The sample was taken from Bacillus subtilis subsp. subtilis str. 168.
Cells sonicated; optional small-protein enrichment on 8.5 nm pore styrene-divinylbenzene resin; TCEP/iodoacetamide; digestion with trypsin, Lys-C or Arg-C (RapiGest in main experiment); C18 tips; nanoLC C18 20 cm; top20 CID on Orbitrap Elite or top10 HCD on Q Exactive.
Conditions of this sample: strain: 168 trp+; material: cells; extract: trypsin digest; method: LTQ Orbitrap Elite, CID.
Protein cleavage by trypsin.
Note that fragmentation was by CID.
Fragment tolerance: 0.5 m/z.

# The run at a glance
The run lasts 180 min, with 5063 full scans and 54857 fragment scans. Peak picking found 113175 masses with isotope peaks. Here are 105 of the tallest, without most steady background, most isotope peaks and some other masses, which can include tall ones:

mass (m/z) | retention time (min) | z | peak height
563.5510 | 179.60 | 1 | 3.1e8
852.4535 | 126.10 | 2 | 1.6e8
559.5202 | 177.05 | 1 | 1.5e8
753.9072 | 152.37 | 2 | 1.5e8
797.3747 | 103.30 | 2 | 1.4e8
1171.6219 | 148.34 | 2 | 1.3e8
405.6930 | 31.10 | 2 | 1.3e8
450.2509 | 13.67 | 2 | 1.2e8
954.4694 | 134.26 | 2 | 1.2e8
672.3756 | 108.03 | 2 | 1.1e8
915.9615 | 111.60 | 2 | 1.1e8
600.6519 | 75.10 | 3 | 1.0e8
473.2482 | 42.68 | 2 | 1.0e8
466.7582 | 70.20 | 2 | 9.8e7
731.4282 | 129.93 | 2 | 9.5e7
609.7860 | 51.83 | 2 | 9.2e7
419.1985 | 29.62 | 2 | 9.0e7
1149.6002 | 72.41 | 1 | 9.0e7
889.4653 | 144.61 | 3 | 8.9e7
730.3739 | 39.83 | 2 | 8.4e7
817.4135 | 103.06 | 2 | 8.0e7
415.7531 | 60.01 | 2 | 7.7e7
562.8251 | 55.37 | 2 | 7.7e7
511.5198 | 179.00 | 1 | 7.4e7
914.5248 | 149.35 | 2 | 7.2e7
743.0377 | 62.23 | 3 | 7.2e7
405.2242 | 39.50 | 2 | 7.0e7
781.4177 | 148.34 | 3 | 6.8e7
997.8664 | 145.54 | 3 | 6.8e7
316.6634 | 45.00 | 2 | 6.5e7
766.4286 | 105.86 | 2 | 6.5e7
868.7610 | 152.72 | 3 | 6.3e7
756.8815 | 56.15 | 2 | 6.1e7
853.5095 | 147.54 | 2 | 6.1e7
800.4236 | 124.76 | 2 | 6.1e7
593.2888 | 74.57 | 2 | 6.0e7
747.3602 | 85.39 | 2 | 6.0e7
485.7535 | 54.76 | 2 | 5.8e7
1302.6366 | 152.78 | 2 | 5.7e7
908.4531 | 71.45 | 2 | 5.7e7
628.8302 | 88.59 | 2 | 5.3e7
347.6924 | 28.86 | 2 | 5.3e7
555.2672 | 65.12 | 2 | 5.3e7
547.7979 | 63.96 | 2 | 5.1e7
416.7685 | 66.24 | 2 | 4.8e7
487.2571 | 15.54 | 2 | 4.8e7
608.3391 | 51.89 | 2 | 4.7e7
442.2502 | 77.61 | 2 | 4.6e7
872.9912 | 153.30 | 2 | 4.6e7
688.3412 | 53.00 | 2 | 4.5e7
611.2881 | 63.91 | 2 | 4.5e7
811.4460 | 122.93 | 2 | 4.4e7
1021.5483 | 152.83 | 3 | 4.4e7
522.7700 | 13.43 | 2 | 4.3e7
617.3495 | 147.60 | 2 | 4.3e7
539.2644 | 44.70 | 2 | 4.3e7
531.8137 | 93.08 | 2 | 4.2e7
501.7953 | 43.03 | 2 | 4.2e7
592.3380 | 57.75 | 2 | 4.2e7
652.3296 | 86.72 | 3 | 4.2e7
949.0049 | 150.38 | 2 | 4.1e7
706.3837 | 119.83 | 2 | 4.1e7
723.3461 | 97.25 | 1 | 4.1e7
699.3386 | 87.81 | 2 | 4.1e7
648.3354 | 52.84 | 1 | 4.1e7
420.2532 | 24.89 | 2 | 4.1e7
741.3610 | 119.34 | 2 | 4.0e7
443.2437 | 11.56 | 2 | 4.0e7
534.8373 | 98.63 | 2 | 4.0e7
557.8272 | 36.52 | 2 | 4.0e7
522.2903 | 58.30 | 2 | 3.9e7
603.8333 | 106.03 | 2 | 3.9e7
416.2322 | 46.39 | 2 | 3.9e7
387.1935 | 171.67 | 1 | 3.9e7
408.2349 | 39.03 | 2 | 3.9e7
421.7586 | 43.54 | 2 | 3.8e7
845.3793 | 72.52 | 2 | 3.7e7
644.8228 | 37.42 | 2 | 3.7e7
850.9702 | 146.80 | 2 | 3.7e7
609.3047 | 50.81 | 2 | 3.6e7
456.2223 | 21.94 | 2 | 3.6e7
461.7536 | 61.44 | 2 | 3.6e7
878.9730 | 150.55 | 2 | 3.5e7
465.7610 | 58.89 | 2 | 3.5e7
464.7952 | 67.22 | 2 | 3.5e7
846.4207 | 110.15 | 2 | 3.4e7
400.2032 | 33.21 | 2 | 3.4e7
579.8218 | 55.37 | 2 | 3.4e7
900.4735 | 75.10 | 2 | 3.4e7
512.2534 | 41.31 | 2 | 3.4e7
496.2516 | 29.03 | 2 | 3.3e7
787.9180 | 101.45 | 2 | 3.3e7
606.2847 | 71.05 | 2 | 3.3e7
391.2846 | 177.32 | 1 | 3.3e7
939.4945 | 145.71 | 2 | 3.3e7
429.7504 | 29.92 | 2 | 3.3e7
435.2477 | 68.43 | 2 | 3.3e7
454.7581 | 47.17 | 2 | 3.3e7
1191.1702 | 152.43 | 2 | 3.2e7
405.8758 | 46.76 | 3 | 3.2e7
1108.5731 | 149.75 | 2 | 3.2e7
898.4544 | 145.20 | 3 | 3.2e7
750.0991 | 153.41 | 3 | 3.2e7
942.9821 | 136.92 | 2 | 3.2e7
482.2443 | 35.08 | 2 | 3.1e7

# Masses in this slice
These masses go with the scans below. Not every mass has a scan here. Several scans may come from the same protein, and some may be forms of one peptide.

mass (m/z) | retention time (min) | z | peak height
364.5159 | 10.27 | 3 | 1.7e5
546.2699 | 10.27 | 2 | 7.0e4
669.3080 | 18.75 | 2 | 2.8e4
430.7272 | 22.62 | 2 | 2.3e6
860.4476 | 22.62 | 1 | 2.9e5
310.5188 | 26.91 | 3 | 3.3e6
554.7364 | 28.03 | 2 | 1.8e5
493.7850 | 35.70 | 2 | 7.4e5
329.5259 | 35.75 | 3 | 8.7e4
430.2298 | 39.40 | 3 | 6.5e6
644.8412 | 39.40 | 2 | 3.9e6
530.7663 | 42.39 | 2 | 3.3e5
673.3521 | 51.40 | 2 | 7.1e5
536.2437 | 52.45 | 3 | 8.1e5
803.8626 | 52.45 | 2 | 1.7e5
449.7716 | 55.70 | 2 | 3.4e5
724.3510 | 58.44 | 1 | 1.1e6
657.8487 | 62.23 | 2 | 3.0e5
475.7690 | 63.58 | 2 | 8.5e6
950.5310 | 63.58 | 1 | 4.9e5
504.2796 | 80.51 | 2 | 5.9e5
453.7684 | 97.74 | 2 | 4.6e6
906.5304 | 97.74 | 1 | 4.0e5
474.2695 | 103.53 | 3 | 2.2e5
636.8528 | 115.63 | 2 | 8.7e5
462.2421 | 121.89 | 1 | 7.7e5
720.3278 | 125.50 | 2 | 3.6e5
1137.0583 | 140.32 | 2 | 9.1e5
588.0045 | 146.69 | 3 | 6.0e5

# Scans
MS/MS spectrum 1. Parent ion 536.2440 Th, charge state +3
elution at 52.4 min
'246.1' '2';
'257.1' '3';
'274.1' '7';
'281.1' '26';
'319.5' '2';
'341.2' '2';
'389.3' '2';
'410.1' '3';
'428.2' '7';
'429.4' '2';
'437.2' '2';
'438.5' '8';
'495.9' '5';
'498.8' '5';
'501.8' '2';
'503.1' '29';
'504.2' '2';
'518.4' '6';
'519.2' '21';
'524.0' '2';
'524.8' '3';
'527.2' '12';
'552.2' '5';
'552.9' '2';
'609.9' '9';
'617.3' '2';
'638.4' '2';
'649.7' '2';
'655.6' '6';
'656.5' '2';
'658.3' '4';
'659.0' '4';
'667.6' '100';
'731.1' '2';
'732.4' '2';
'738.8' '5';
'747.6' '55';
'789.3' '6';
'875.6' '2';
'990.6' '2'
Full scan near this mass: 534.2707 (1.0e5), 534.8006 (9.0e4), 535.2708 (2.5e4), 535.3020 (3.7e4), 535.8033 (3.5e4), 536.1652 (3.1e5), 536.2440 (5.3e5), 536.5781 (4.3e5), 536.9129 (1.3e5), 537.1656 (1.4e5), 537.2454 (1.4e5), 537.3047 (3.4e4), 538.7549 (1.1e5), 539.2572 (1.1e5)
Fragment assignments: 341.2 is y(3), 428.2 is y(4), 527.2 is y(5), 655.6 is y(6), 875.6 is y(8), 438.5 is y(8)++, 990.6 is y(9), 495.9 is y(9)++, 552.2 is y(10)++, 609.9 is y(11)++, 667.6 is y(12)++, 747.6 is y(13)++, 274.1 is b(2), 617.3 is b(5), 789.3 is b(7), 638.4 is y(6)-NH3, 246.1 is a(2), 656.5 is y(6) M+1
Putative peptide: LC(cam)DDLDGYQVSGHK - 0.99
Source protein: Zinc-specific metallo-regulatory protein (zur, P54479)

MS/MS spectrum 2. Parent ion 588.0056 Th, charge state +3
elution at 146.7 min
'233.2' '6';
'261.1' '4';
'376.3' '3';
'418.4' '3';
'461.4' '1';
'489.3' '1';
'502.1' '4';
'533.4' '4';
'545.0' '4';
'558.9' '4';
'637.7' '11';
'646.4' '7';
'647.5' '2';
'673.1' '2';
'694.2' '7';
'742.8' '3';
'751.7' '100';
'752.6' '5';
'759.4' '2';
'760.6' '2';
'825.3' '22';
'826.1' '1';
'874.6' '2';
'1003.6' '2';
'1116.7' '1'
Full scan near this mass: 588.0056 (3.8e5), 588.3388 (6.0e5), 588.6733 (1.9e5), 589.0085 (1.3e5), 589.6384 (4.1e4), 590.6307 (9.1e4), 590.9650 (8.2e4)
Fragment assignments: 418.4 is y(4), 533.4 is y(5), 646.4 is y(6), 759.4 is y(7), 874.6 is y(8), 637.7 is y(12)++, 694.2 is y(13)++, 751.7 is y(14)++, 825.3 is y(15)++, 261.1 is b(2), 376.3 is b(3), 489.3 is b(4), 760.6 is b(7), 1003.6 is b(9), 1116.7 is b(10), 673.1 is b(12)++, 233.2 is a(2)
Putative peptide: LFDITGLKDIIDISAK - 0.99
Source protein: Anti-sigma-B factor antagonist (rsbV, P17903)

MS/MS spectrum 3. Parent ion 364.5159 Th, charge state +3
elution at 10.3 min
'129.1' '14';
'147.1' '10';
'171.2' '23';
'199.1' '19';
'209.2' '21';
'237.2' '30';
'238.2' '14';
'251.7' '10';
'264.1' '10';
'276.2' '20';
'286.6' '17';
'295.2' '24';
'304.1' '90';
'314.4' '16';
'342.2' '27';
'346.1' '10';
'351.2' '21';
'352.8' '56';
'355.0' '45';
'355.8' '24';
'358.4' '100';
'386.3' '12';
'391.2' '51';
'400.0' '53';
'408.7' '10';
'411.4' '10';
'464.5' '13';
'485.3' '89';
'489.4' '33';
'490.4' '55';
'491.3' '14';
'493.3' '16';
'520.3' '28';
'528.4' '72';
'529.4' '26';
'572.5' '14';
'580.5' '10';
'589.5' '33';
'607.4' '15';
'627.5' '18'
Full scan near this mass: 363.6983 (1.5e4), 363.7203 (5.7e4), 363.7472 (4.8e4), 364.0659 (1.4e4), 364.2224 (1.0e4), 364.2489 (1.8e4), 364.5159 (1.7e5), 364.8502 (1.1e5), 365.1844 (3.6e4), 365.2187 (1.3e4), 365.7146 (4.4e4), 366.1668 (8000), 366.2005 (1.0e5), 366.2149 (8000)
Fragment assignments: 276.2 is y(2), 391.2 is y(3), 520.3 is y(4), 607.4 is y(5), 304.1 is y(5)++, 386.3 is b(4), 485.3 is b(5), 572.5 is b(6), 286.6 is b(6)++, 351.2 is b(7)++, 408.7 is b(8)++ or y(8)-H2O++
Putative peptide: KEAGVSEDTR - 0.99
Source protein: Small ribosomal subunit protein uS13 (rpsM, P20282)

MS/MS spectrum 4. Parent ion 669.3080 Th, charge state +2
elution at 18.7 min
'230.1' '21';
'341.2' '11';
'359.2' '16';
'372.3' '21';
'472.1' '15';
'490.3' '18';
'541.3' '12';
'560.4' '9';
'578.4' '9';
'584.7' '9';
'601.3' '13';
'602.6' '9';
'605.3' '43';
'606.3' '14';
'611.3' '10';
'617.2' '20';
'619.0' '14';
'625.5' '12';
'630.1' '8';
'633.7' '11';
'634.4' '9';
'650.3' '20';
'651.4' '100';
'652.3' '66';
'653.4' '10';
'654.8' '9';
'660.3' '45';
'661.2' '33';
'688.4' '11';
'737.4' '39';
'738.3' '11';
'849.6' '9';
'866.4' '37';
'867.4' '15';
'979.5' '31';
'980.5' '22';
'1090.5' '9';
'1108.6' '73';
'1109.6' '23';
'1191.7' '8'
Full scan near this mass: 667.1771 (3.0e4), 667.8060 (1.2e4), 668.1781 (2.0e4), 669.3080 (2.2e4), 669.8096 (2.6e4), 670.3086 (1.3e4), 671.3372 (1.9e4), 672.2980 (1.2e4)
Fragment assignments: 490.3 is y(4), 650.3 is y(5), 737.4 is y(6), 866.4 is y(7), 979.5 is y(8), 1108.6 is y(9), 619.0 is y(10)++, 230.1 is b(2), 359.2 is b(3), 601.3 is b(5), 688.4 is b(6), 1191.7 is b(10), 1090.5 is y(9)-H2O, 341.2 is b(3)-H2O, 660.3 is parent-H2O++, 738.3 is y(6) M+1, 867.4 is y(7) M+1, 980.5 is y(8) M+1, 1109.6 is y(9) M+1
Putative peptide: TKEIESC(cam)PMDK - 0.99
Source protein: Zinc-specific metallo-regulatory protein (zur, P54479)

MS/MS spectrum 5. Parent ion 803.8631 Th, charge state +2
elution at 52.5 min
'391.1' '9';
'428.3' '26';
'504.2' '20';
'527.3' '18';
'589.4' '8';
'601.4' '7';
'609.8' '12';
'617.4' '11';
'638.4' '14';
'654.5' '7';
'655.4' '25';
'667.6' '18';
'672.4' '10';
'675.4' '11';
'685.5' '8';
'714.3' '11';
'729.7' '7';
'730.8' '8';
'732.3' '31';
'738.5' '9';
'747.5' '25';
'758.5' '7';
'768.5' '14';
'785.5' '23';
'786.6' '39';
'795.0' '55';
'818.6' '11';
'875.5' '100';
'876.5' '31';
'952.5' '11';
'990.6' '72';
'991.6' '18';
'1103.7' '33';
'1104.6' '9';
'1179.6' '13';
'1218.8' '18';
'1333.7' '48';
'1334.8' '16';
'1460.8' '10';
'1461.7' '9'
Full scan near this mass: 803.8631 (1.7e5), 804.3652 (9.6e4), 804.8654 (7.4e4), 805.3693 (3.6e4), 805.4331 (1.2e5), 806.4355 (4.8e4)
The same neutral mass as scan 1, at another charge and at about the same time. Recurring here: scan 1's y(4), y(5), y(6), y(8), y(9), y(11)++, y(12)++ and y(13)++.
Fragment assignments: 428.3 is y(4), 527.3 is y(5), 655.4 is y(6), 818.6 is y(7), 875.5 is y(8), 990.6 is y(9), 1103.7 is y(10), 1218.8 is y(11), 609.8 is y(11)++, 1333.7 is y(12), 667.6 is y(12)++, 747.5 is y(13)++, 504.2 is b(4), 617.4 is b(5), 732.3 is b(6), 952.5 is b(8), 1179.6 is b(10), 1460.8 is b(13), 730.8 is b(13)++, 638.4 is y(6)-NH3, 738.5 is y(13)-H2O++, 714.3 is b(6)-H2O, 589.4 is a(5), 795.0 is parent-H2O++, 876.5 is y(8) M+1, 991.6 is y(9) M+1, 1104.6 is y(10) M+1, 1334.8 is y(12) M+1, 1461.7 is b(13) M+1
Putative peptide: LC(cam)DDLDGYQVSGHK - 0.99
Source protein: Zinc-specific metallo-regulatory protein (zur, P54479)

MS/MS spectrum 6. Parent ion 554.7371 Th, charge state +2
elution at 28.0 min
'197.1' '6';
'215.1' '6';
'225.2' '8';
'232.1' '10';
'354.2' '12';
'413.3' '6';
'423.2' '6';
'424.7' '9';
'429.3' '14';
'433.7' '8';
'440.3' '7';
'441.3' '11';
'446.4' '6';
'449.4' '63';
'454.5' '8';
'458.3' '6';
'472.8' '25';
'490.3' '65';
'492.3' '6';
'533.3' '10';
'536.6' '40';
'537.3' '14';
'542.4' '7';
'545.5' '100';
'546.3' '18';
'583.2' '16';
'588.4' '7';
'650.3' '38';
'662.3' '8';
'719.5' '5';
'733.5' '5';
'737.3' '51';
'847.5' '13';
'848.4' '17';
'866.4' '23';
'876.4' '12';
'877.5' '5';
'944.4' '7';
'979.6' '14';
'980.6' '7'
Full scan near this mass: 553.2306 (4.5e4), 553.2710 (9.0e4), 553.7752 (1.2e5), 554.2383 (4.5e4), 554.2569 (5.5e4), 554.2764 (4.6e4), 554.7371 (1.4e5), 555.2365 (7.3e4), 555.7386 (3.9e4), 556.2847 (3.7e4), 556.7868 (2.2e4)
Against scan 4, the neutral mass is about 229.14 Da lighter. Shared peaks include that scan's y(4), y(5), y(6), y(7) and y(8).
Fragment assignments: 490.3 is y(4), 650.3 is y(5), 737.3 is y(6), 866.4 is y(7), 433.7 is y(7)++, 979.6 is y(8), 847.5 is b(7), 719.5 is y(6)-H2O, 848.4 is y(7)-H2O, 225.2 is b(2)-H2O, 354.2 is b(3)-H2O, 441.3 is b(4)-H2O, 944.4 is b(8)-H2O, 215.1 is a(2), 545.5 is parent-H2O++, 980.6 is y(8) M+1
Putative peptide: EIESC(cam)PMDK - 0.99
Source protein: Zinc-specific metallo-regulatory protein (zur, P54479)

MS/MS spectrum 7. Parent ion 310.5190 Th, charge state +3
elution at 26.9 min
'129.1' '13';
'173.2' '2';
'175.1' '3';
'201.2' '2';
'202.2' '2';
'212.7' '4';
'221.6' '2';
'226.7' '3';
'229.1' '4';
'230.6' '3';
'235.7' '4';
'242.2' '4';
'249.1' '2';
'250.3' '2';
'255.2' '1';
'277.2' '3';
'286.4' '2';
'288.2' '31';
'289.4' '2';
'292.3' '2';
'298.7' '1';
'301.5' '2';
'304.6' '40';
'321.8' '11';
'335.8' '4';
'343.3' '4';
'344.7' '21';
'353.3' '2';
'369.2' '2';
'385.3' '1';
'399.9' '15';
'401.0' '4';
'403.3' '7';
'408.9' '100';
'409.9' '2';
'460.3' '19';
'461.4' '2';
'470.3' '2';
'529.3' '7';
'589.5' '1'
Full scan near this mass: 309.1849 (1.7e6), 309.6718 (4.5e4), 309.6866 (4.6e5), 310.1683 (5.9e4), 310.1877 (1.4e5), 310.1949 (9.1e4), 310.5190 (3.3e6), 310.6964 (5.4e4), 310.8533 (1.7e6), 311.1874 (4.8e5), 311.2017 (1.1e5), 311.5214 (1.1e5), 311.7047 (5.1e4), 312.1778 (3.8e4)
Fragment assignments: 175.1 is y(1), 288.2 is y(2), 403.3 is y(3), 202.2 is y(3)++, 460.3 is y(4), 230.6 is y(4)++, 344.7 is y(6)++, 408.9 is y(7)++, 242.2 is b(2), 470.3 is b(4), 235.7 is b(4)++, 321.8 is b(6)++, 399.9 is y(7)-H2O++, 304.6 is parent-H2O+++, 461.4 is y(4) M+1
Putative peptide: LKVEGDLR - 0.99
Source protein: Small ribosomal subunit protein uS13 (rpsM, P20282)

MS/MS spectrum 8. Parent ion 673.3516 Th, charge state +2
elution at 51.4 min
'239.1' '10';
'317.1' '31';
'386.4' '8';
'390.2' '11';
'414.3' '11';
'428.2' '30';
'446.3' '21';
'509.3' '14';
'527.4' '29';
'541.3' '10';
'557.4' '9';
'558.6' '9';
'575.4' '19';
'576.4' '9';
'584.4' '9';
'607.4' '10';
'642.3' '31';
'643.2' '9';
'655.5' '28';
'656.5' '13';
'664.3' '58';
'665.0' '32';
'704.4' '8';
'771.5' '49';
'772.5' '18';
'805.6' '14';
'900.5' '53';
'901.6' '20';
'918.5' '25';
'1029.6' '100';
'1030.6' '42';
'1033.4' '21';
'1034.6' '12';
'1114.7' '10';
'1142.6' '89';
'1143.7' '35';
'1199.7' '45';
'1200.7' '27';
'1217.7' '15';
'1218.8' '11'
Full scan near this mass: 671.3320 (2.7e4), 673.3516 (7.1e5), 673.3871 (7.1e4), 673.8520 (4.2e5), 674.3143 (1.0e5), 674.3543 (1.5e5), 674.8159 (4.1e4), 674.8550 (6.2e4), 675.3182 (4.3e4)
Fragment assignments: 317.1 is y(3), 446.3 is y(4), 575.4 is y(5), 704.4 is y(6), 805.6 is y(7), 918.5 is y(8), 1033.4 is y(9), 428.2 is b(3), 541.3 is b(4), 642.3 is b(5), 771.5 is b(6), 386.4 is b(6)++, 900.5 is b(7), 1029.6 is b(8), 1142.6 is b(9), 1199.7 is b(10), 557.4 is y(5)-H2O, 664.3 is parent-H2O++, 576.4 is y(5) M+1, 643.2 is b(5) M+1, 772.5 is b(6) M+1, 901.6 is b(7) M+1, 1030.6 is b(8) M+1, 1034.6 is y(9) M+1, 1143.7 is b(9) M+1, 1200.7 is b(10) M+1
Putative peptide: (cam)-VRDLTEEELGK - 0.70 or other - 0.30
Source protein: Small ribosomal subunit protein uS13 (rpsM, P20282), if the peptide is right

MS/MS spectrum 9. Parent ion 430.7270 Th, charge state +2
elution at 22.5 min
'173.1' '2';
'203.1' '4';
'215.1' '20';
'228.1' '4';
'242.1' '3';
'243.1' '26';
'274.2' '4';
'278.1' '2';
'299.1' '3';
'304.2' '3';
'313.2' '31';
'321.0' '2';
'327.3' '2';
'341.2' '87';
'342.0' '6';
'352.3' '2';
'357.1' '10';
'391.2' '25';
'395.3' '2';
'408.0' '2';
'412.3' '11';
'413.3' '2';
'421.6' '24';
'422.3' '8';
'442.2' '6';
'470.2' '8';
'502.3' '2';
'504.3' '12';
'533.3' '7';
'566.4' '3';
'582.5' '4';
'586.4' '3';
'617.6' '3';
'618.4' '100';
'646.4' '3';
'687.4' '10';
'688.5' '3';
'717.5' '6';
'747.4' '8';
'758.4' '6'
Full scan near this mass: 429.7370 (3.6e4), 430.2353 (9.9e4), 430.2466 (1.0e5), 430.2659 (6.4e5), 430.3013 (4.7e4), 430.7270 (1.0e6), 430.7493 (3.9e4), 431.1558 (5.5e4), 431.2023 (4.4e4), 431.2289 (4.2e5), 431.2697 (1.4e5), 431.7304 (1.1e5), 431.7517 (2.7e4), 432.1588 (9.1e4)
Fragment assignments: 304.2 is y(2), 391.2 is y(3), 504.3 is y(4), 618.4 is y(5), 747.4 is y(6), 243.1 is b(2), 357.1 is b(3), 470.2 is b(4), 215.1 is a(2), 421.6 is parent-H2O++
Putative peptide: LENLSER - 0.99
Source protein: Anti-sigma-B factor antagonist (rsbV, P17903)

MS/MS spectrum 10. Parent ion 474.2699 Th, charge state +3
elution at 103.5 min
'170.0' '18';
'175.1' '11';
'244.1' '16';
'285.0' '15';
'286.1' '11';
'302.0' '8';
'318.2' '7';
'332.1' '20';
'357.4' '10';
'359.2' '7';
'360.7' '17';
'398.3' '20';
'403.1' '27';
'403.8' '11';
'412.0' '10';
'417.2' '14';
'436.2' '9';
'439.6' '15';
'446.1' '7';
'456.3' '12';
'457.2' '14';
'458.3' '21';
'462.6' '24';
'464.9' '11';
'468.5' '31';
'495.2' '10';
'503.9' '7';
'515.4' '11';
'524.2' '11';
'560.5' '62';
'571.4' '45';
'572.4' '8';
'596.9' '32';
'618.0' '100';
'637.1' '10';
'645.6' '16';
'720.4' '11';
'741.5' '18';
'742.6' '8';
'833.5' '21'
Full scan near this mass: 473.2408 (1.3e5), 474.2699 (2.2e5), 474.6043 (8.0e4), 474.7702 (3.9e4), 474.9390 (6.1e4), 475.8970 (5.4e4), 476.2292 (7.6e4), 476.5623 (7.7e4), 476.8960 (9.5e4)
Fragment assignments: 244.1 is y(2), 357.4 is y(3), 458.3 is y(4), 571.4 is y(5), 741.5 is y(7), 503.9 is y(9)++, 560.5 is y(10)++, 618.0 is y(11)++, 302.0 is b(2), 468.5 is parent-H2O+++, 572.4 is y(5) M+1, 742.6 is y(7) M+1
Putative peptide: WDLQHGIITIPK - 0.99
Source protein: Uncharacterized oxidoreductase YtbE (ytbE, O34678)

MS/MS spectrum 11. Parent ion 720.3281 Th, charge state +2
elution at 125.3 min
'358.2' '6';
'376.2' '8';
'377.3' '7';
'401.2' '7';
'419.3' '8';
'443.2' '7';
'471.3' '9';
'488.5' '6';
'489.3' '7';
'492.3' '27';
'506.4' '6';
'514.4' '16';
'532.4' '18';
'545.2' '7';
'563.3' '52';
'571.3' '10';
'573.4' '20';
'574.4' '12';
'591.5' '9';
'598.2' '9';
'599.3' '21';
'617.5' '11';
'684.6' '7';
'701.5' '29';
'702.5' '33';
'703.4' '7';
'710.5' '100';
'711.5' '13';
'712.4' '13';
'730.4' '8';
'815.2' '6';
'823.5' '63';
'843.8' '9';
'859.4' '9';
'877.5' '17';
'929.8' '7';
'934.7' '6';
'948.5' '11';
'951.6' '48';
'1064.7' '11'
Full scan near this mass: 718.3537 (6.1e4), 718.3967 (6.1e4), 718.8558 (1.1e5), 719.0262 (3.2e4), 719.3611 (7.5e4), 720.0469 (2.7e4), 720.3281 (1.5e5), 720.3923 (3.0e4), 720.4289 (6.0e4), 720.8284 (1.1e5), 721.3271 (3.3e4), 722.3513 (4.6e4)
Fragment assignments: 377.3 is y(3), 492.3 is y(4), 563.3 is y(5), 710.5 is y(6), 823.5 is y(7), 951.6 is y(8), 1064.7 is y(9), 376.2 is b(3), 489.3 is b(4), 617.5 is b(5), 730.4 is b(6), 877.5 is b(7), 948.5 is b(8), 934.7 is y(8)-NH3, 358.2 is b(3)-H2O, 471.3 is b(4)-H2O, 599.3 is b(5)-H2O, 859.4 is b(7)-H2O, 702.5 is a(6)
Putative peptide: EDMLQLFADSDR - 0.99
Source protein: Zinc-specific metallo-regulatory protein (zur, P54479)

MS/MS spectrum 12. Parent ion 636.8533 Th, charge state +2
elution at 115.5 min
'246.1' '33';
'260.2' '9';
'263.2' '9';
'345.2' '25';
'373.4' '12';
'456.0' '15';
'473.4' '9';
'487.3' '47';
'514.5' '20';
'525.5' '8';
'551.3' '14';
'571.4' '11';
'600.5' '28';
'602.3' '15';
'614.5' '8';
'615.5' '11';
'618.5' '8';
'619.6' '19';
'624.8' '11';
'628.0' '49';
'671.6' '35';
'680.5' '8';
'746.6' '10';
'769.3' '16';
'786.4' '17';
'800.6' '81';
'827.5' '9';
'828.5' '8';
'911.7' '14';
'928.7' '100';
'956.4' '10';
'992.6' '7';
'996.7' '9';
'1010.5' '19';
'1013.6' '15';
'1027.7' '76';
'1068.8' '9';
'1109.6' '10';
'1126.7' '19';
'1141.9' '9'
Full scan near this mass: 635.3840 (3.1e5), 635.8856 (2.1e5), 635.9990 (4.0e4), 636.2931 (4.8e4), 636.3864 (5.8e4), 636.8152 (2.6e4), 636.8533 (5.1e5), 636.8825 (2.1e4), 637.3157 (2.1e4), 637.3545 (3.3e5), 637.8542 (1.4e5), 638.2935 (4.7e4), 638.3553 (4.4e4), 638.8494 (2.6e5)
Fragment assignments: 260.2 is y(2), 373.4 is y(3), 487.3 is y(4), 600.5 is y(5), 671.6 is y(6), 800.6 is y(7), 928.7 is y(8), 1027.7 is y(9), 514.5 is y(9)++, 1141.9 is y(10), 571.4 is y(10)++, 246.1 is b(2), 345.2 is b(3), 473.4 is b(4), 602.3 is b(5), 786.4 is b(7), 1013.6 is b(9), 1126.7 is b(10), 456.0 is y(8)-H2O++, 996.7 is b(9)-NH3, 1109.6 is b(10)-NH3, 628.0 is parent-H2O++
Putative peptide: MNVQEALNLLK - 0.99
Source protein: Zinc-specific metallo-regulatory protein (zur, P54479)

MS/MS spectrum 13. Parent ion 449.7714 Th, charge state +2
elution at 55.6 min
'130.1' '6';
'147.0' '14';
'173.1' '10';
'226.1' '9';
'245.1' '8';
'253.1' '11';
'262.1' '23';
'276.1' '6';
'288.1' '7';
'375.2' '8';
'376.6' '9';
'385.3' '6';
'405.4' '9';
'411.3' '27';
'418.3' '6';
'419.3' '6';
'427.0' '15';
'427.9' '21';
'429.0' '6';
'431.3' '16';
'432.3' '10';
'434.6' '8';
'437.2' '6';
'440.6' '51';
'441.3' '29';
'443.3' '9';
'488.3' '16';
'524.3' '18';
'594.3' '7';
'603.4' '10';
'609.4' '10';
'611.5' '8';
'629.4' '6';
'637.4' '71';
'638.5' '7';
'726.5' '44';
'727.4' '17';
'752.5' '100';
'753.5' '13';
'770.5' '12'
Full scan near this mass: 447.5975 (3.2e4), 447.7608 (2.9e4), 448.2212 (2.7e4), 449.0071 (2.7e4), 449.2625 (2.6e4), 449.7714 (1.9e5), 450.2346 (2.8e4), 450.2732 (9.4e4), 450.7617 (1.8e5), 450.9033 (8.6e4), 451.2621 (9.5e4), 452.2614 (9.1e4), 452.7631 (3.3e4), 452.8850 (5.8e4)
Fragment assignments: 147.0 is y(1), 262.1 is y(2), 375.2 is y(3), 488.3 is y(4), 603.4 is y(5), 411.3 is b(3), 524.3 is b(4), 637.4 is b(5), 752.5 is b(6), 130.1 is y(1)-NH3, 245.1 is y(2)-NH3, 440.6 is parent-H2O++, 638.5 is b(5) M+1, 753.5 is b(6) M+1
Putative peptide: (+26)-IRDIIDK - 0.70 or other - 0.30
Source protein: Small ribosomal subunit protein uS13 (rpsM, P20282) (or a close relative), if the peptide is right

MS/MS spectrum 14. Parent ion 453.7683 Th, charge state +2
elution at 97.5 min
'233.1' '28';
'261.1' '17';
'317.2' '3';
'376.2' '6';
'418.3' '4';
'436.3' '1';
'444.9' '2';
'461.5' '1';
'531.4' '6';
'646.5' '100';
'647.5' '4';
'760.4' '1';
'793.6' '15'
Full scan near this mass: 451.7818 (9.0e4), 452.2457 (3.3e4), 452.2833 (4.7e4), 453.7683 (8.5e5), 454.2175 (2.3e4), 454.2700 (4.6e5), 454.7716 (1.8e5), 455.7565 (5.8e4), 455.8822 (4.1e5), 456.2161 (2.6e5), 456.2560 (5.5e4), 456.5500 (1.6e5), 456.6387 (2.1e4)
Compared with scan 2, the neutral mass is about 855.47 Da lighter. Shared peaks include that scan's b(2), b(3) and b(7).
Fragment assignments: 317.2 is y(3), 418.3 is y(4), 531.4 is y(5), 646.5 is y(6), 793.6 is y(7), 261.1 is b(2), 376.2 is b(3), 760.4 is b(7), 233.1 is a(2)
Putative peptide: LFDITGLK - 0.99
Source protein: Anti-sigma-B factor antagonist (rsbV, P17903)

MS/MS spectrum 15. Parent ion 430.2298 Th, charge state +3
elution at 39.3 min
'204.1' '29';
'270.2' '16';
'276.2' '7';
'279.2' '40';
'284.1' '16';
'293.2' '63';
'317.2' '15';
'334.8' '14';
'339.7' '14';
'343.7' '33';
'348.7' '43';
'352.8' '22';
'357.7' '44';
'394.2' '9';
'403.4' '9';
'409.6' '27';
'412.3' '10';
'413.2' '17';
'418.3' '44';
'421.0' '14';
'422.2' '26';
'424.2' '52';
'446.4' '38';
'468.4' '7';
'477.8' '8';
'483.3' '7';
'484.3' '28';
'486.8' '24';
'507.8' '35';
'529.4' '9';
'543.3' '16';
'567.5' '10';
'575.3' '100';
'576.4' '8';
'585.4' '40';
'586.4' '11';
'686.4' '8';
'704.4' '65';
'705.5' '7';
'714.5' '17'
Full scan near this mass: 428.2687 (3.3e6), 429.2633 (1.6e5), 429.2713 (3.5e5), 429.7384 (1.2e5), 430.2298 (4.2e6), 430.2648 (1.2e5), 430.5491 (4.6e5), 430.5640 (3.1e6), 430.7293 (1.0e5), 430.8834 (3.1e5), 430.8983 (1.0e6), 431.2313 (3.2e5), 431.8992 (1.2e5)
Fragment assignments: 204.1 is y(2), 317.2 is y(3), 446.4 is y(4), 575.3 is y(5), 704.4 is y(6), 352.8 is y(6)++, 403.4 is y(7)++, 484.3 is b(4), 585.4 is b(5), 293.2 is b(5)++, 714.5 is b(6), 357.7 is b(6)++, 422.2 is b(7)++, 486.8 is b(8)++, 543.3 is b(9)++, 413.2 is b(7)-H2O++, 477.8 is b(8)-H2O++, 424.2 is parent-H2O+++, 576.4 is y(5) M+1, 586.4 is b(5) M+1, 705.5 is y(6) M+1
Putative peptide: VRDLTEEELGK - 0.99
Source protein: Small ribosomal subunit protein uS13 (rpsM, P20282)

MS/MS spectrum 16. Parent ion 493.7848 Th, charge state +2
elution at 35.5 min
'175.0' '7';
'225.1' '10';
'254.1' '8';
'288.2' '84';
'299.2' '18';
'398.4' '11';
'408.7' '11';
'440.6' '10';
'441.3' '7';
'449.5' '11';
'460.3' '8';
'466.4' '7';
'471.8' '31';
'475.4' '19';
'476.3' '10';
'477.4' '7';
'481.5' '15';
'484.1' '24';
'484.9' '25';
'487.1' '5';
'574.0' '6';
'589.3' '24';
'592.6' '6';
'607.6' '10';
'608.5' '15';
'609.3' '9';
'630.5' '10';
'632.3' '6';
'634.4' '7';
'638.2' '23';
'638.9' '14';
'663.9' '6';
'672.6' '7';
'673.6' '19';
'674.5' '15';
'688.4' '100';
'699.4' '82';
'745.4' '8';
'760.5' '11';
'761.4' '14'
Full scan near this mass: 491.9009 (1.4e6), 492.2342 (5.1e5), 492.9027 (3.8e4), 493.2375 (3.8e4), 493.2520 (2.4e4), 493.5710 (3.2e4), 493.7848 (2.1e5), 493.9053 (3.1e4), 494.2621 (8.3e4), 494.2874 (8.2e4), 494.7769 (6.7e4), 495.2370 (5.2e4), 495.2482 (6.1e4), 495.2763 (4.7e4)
Compared with scan 7, the neutral mass is about 57.02 Da heavier. Shared peaks include scan 7's y(1), y(2), y(4) and y(7)++. Shifted by that mass: scan 7's b(2) to 299.2.
Fragment assignments: 175.0 is y(1), 288.2 is y(2), 460.3 is y(4), 589.3 is y(5), 688.4 is y(6), 408.7 is y(7)++, 299.2 is b(2), 398.4 is b(3), 699.4 is b(6), 484.9 is parent-H2O++
Putative peptide: (cam)-LKVEGDLR - 0.85 or other - 0.15
Source protein: Small ribosomal subunit protein uS13 (rpsM, P20282)

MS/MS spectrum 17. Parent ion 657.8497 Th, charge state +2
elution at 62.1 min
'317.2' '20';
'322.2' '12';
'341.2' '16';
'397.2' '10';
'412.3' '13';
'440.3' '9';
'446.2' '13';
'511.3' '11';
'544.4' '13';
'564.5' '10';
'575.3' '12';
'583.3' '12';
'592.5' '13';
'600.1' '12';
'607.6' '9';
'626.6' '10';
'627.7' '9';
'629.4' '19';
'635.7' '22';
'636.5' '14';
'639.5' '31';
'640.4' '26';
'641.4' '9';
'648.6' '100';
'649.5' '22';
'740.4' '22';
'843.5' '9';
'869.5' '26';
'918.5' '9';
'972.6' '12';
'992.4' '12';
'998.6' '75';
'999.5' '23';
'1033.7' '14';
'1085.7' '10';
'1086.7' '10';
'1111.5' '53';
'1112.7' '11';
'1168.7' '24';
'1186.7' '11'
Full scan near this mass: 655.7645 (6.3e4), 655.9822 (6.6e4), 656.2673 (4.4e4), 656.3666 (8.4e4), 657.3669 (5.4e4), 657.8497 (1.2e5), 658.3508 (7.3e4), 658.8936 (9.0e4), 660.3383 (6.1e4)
Compared with scan 15, the neutral mass is about 26.02 Da heavier. Recurring here: that scan's y(3), y(4) and y(5). Moved by the same mass: scan 15's b(6) to 740.4.
Fragment assignments: 317.2 is y(3), 446.2 is y(4), 575.3 is y(5), 918.5 is y(8), 397.2 is b(3), 740.4 is b(6), 869.5 is b(7), 998.6 is b(8), 1111.5 is b(9), 1168.7 is b(10), 648.6 is parent-H2O++, 999.5 is b(8) M+1, 1112.7 is b(9) M+1
Putative peptide: (+26)-VRDLTEEELGK - 0.80 or other - 0.20
Source protein: Small ribosomal subunit protein uS13 (rpsM, P20282), if the peptide is right

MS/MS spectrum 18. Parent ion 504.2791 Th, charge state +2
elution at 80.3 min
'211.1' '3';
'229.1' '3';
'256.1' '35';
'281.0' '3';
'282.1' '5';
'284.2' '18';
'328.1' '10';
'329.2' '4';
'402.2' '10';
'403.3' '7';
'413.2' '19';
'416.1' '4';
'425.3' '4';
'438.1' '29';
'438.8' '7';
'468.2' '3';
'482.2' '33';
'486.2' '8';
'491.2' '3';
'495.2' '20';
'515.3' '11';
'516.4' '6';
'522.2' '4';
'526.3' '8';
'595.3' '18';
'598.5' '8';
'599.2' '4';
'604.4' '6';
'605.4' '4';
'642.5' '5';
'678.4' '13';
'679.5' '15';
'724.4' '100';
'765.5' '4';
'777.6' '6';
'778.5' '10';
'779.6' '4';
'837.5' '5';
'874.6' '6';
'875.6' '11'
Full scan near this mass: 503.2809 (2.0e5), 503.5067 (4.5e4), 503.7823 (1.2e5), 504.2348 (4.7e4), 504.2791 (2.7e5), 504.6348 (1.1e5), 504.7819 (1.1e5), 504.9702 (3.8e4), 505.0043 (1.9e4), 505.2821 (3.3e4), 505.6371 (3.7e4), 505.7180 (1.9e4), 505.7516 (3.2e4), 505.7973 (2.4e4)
Fragment assignments: 425.3 is y(3), 482.2 is y(4), 595.3 is y(5), 724.4 is y(6), 837.5 is y(7), 284.2 is b(2), 413.2 is b(3), 526.3 is b(4), 256.1 is a(2), 495.2 is parent-H2O++
Putative peptide: (cam)-LIEIGSYR - 0.85 or other - 0.15
Source protein: Small ribosomal subunit protein uS13 (rpsM, P20282)

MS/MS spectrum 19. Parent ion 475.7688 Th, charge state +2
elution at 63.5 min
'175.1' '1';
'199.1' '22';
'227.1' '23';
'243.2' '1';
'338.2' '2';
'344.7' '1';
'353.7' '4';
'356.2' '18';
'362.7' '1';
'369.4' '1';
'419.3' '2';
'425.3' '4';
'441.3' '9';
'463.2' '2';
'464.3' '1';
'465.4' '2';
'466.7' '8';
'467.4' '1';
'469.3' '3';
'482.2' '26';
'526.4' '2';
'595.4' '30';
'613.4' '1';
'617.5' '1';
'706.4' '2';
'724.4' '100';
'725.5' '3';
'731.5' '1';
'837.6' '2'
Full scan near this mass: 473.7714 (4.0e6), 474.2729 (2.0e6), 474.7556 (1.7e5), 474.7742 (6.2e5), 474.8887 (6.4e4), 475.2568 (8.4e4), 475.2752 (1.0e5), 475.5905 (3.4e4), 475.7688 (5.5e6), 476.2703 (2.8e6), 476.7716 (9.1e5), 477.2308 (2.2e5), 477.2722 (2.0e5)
Relative to scan 18, the neutral mass is about 57.02 Da lighter. Shared peaks include that scan's y(3), y(4), y(5) and y(6). Moved by the same mass: that scan's b(2) to 227.1, b(3) to 356.2, b(4) to 469.3.
Fragment assignments: 175.1 is y(1), 425.3 is y(3), 482.2 is y(4), 595.4 is y(5), 724.4 is y(6), 419.3 is y(7)++, 227.1 is b(2), 356.2 is b(3), 469.3 is b(4), 613.4 is b(6), 353.7 is y(6)-H2O++, 199.1 is a(2), 441.3 is a(4), 466.7 is parent-H2O++, 725.5 is y(6) M+1
Putative peptide: LIEIGSYR - 0.99
Source protein: Small ribosomal subunit protein uS13 (rpsM, P20282)

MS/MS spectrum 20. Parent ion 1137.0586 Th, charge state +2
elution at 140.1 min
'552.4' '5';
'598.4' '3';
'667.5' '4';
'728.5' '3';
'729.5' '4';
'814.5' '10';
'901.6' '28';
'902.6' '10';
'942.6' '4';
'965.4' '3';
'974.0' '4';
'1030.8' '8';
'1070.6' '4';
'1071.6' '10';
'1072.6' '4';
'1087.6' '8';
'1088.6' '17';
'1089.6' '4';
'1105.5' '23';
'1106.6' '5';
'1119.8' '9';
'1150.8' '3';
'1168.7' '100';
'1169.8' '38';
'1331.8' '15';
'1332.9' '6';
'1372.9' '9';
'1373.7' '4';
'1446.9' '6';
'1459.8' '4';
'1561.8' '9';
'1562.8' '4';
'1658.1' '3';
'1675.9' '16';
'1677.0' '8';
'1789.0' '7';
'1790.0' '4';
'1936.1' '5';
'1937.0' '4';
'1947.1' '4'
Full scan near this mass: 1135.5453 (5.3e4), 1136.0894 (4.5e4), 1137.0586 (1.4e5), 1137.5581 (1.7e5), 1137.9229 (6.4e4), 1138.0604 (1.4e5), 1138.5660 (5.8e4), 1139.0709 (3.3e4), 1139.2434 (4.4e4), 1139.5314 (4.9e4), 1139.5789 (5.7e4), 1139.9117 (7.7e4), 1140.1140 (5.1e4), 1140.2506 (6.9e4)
Fragment assignments: 552.4 is y(4), 667.5 is y(5), 814.5 is y(6), 901.6 is y(7), 1071.6 is y(9), 1168.7 is y(10), 1331.8 is y(11), 1446.9 is y(12), 1561.8 is y(13), 1675.9 is y(14), 1789.0 is y(15), 1947.1 is y(17), 974.0 is y(17)++, 1030.8 is y(18)++, 598.4 is b(6), 942.6 is b(9), 1105.5 is b(10), 1372.9 is b(13), 1459.8 is b(14), 1936.1 is b(18), 1150.8 is y(10)-H2O, 1087.6 is b(10)-H2O, 1088.6 is b(10)-NH3, 902.6 is y(7) M+1, 1072.6 is y(9) M+1, 1089.6 is b(10)-NH3 M+1, 1106.6 is b(10) M+1, 1169.8 is y(10) M+1, 1332.9 is y(11) M+1, 1373.7 is b(13) M+1, 1562.8 is y(13) M+1, 1677.0 is y(14) M+1, 1790.0 is y(15) M+1, 1937.0 is b(18) M+1
Putative peptide: NVLSALNDDYPGLSFDTIYR - 0.99
Source protein: Zinc-specific metallo-regulatory protein (zur, P54479)

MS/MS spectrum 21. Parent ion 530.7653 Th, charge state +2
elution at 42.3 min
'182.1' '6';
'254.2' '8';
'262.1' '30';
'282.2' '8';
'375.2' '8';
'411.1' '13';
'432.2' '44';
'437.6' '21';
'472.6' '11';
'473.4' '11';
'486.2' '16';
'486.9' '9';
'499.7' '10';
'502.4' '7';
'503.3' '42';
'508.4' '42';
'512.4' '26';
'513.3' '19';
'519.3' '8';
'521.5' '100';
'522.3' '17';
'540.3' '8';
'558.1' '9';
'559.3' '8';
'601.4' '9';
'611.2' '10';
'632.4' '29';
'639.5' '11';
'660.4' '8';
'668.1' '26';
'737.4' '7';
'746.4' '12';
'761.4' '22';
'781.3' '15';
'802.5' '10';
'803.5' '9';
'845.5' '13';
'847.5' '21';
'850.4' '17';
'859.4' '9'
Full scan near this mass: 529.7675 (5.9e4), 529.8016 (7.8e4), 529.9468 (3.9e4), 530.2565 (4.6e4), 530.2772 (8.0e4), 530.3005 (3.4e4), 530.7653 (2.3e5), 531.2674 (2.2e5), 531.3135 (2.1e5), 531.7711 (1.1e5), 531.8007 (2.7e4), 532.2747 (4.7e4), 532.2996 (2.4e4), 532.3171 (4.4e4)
Fragment assignments: 262.1 is y(2), 375.2 is y(3), 432.2 is y(4), 503.3 is y(5), 632.4 is y(6), 761.4 is y(7), 282.2 is b(3)-H2O, 540.3 is b(5)-H2O, 611.2 is b(6)-H2O, 781.3 is b(8)-H2O, 521.5 is parent-H2O++
Putative peptide: EGIEEAGISR - 0.99
Source protein: Uncharacterized oxidoreductase YtbE (ytbE, O34678)

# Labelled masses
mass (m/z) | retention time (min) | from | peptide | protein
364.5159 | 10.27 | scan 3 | KEAGVSEDTR | rpsM
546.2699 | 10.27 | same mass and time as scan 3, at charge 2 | KEAGVSEDTR | rpsM
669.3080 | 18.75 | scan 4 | TKEIESC(cam)PMDK | zur
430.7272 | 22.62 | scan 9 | LENLSER | rsbV
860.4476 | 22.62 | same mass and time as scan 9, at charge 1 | LENLSER | rsbV
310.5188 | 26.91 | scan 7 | LKVEGDLR | rpsM
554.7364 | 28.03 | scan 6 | EIESC(cam)PMDK | zur
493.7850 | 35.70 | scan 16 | (cam)-LKVEGDLR | rpsM
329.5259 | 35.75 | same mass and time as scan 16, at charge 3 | (cam)-LKVEGDLR | rpsM
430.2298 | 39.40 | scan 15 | VRDLTEEELGK | rpsM
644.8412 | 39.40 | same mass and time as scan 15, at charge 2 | VRDLTEEELGK | rpsM
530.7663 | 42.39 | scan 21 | EGIEEAGISR | ytbE
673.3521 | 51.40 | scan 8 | (cam)-VRDLTEEELGK (uncertain) | rpsM, if the peptide is right
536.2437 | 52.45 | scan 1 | LC(cam)DDLDGYQVSGHK | zur
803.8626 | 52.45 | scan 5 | LC(cam)DDLDGYQVSGHK | zur
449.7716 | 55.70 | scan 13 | (+26)-IRDIIDK (uncertain) | rpsM (or a close relative), if the peptide is right
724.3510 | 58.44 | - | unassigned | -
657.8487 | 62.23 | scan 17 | (+26)-VRDLTEEELGK (uncertain) | rpsM, if the peptide is right
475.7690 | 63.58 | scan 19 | LIEIGSYR | rpsM
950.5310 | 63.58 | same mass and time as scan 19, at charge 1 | LIEIGSYR | rpsM
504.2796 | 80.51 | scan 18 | (cam)-LIEIGSYR | rpsM
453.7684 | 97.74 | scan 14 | LFDITGLK | rsbV
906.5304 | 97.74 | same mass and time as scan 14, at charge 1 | LFDITGLK | rsbV
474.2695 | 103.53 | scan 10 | WDLQHGIITIPK | ytbE
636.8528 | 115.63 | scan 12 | MNVQEALNLLK | zur
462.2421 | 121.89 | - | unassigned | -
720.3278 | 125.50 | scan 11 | EDMLQLFADSDR | zur
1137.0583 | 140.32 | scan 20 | NVLSALNDDYPGLSFDTIYR | zur
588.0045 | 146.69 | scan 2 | LFDITGLKDIIDISAK | rsbV

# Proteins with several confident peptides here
- Scans 1, 4, 5, 6, 11, 12 and 20: 6 peptides of Zinc-specific metallo-regulatory protein (zur, P54479). These scans cover residues 1-11, 22-33, 39-58 and 101-125 of its 145 residues.
- Scans 2, 9 and 14: 3 peptides of Anti-sigma-B factor antagonist (rsbV, P17903). These scans cover residues 78-84 and 88-103 of its 109 residues.
- Scans 3, 7, 15, 16, 18 and 19: 4 peptides of Small ribosomal subunit protein uS13 (rpsM, P20282). These scans cover residues 35-55, 63-70 and 80-87 of its 121 residues. Scans 8, 13 and 17 may belong here too.
- Scans 10 and 21: 2 peptides of Uncharacterized oxidoreductase YtbE (ytbE, O34678). These scans cover residues 66-75 and 225-236 of its 280 residues.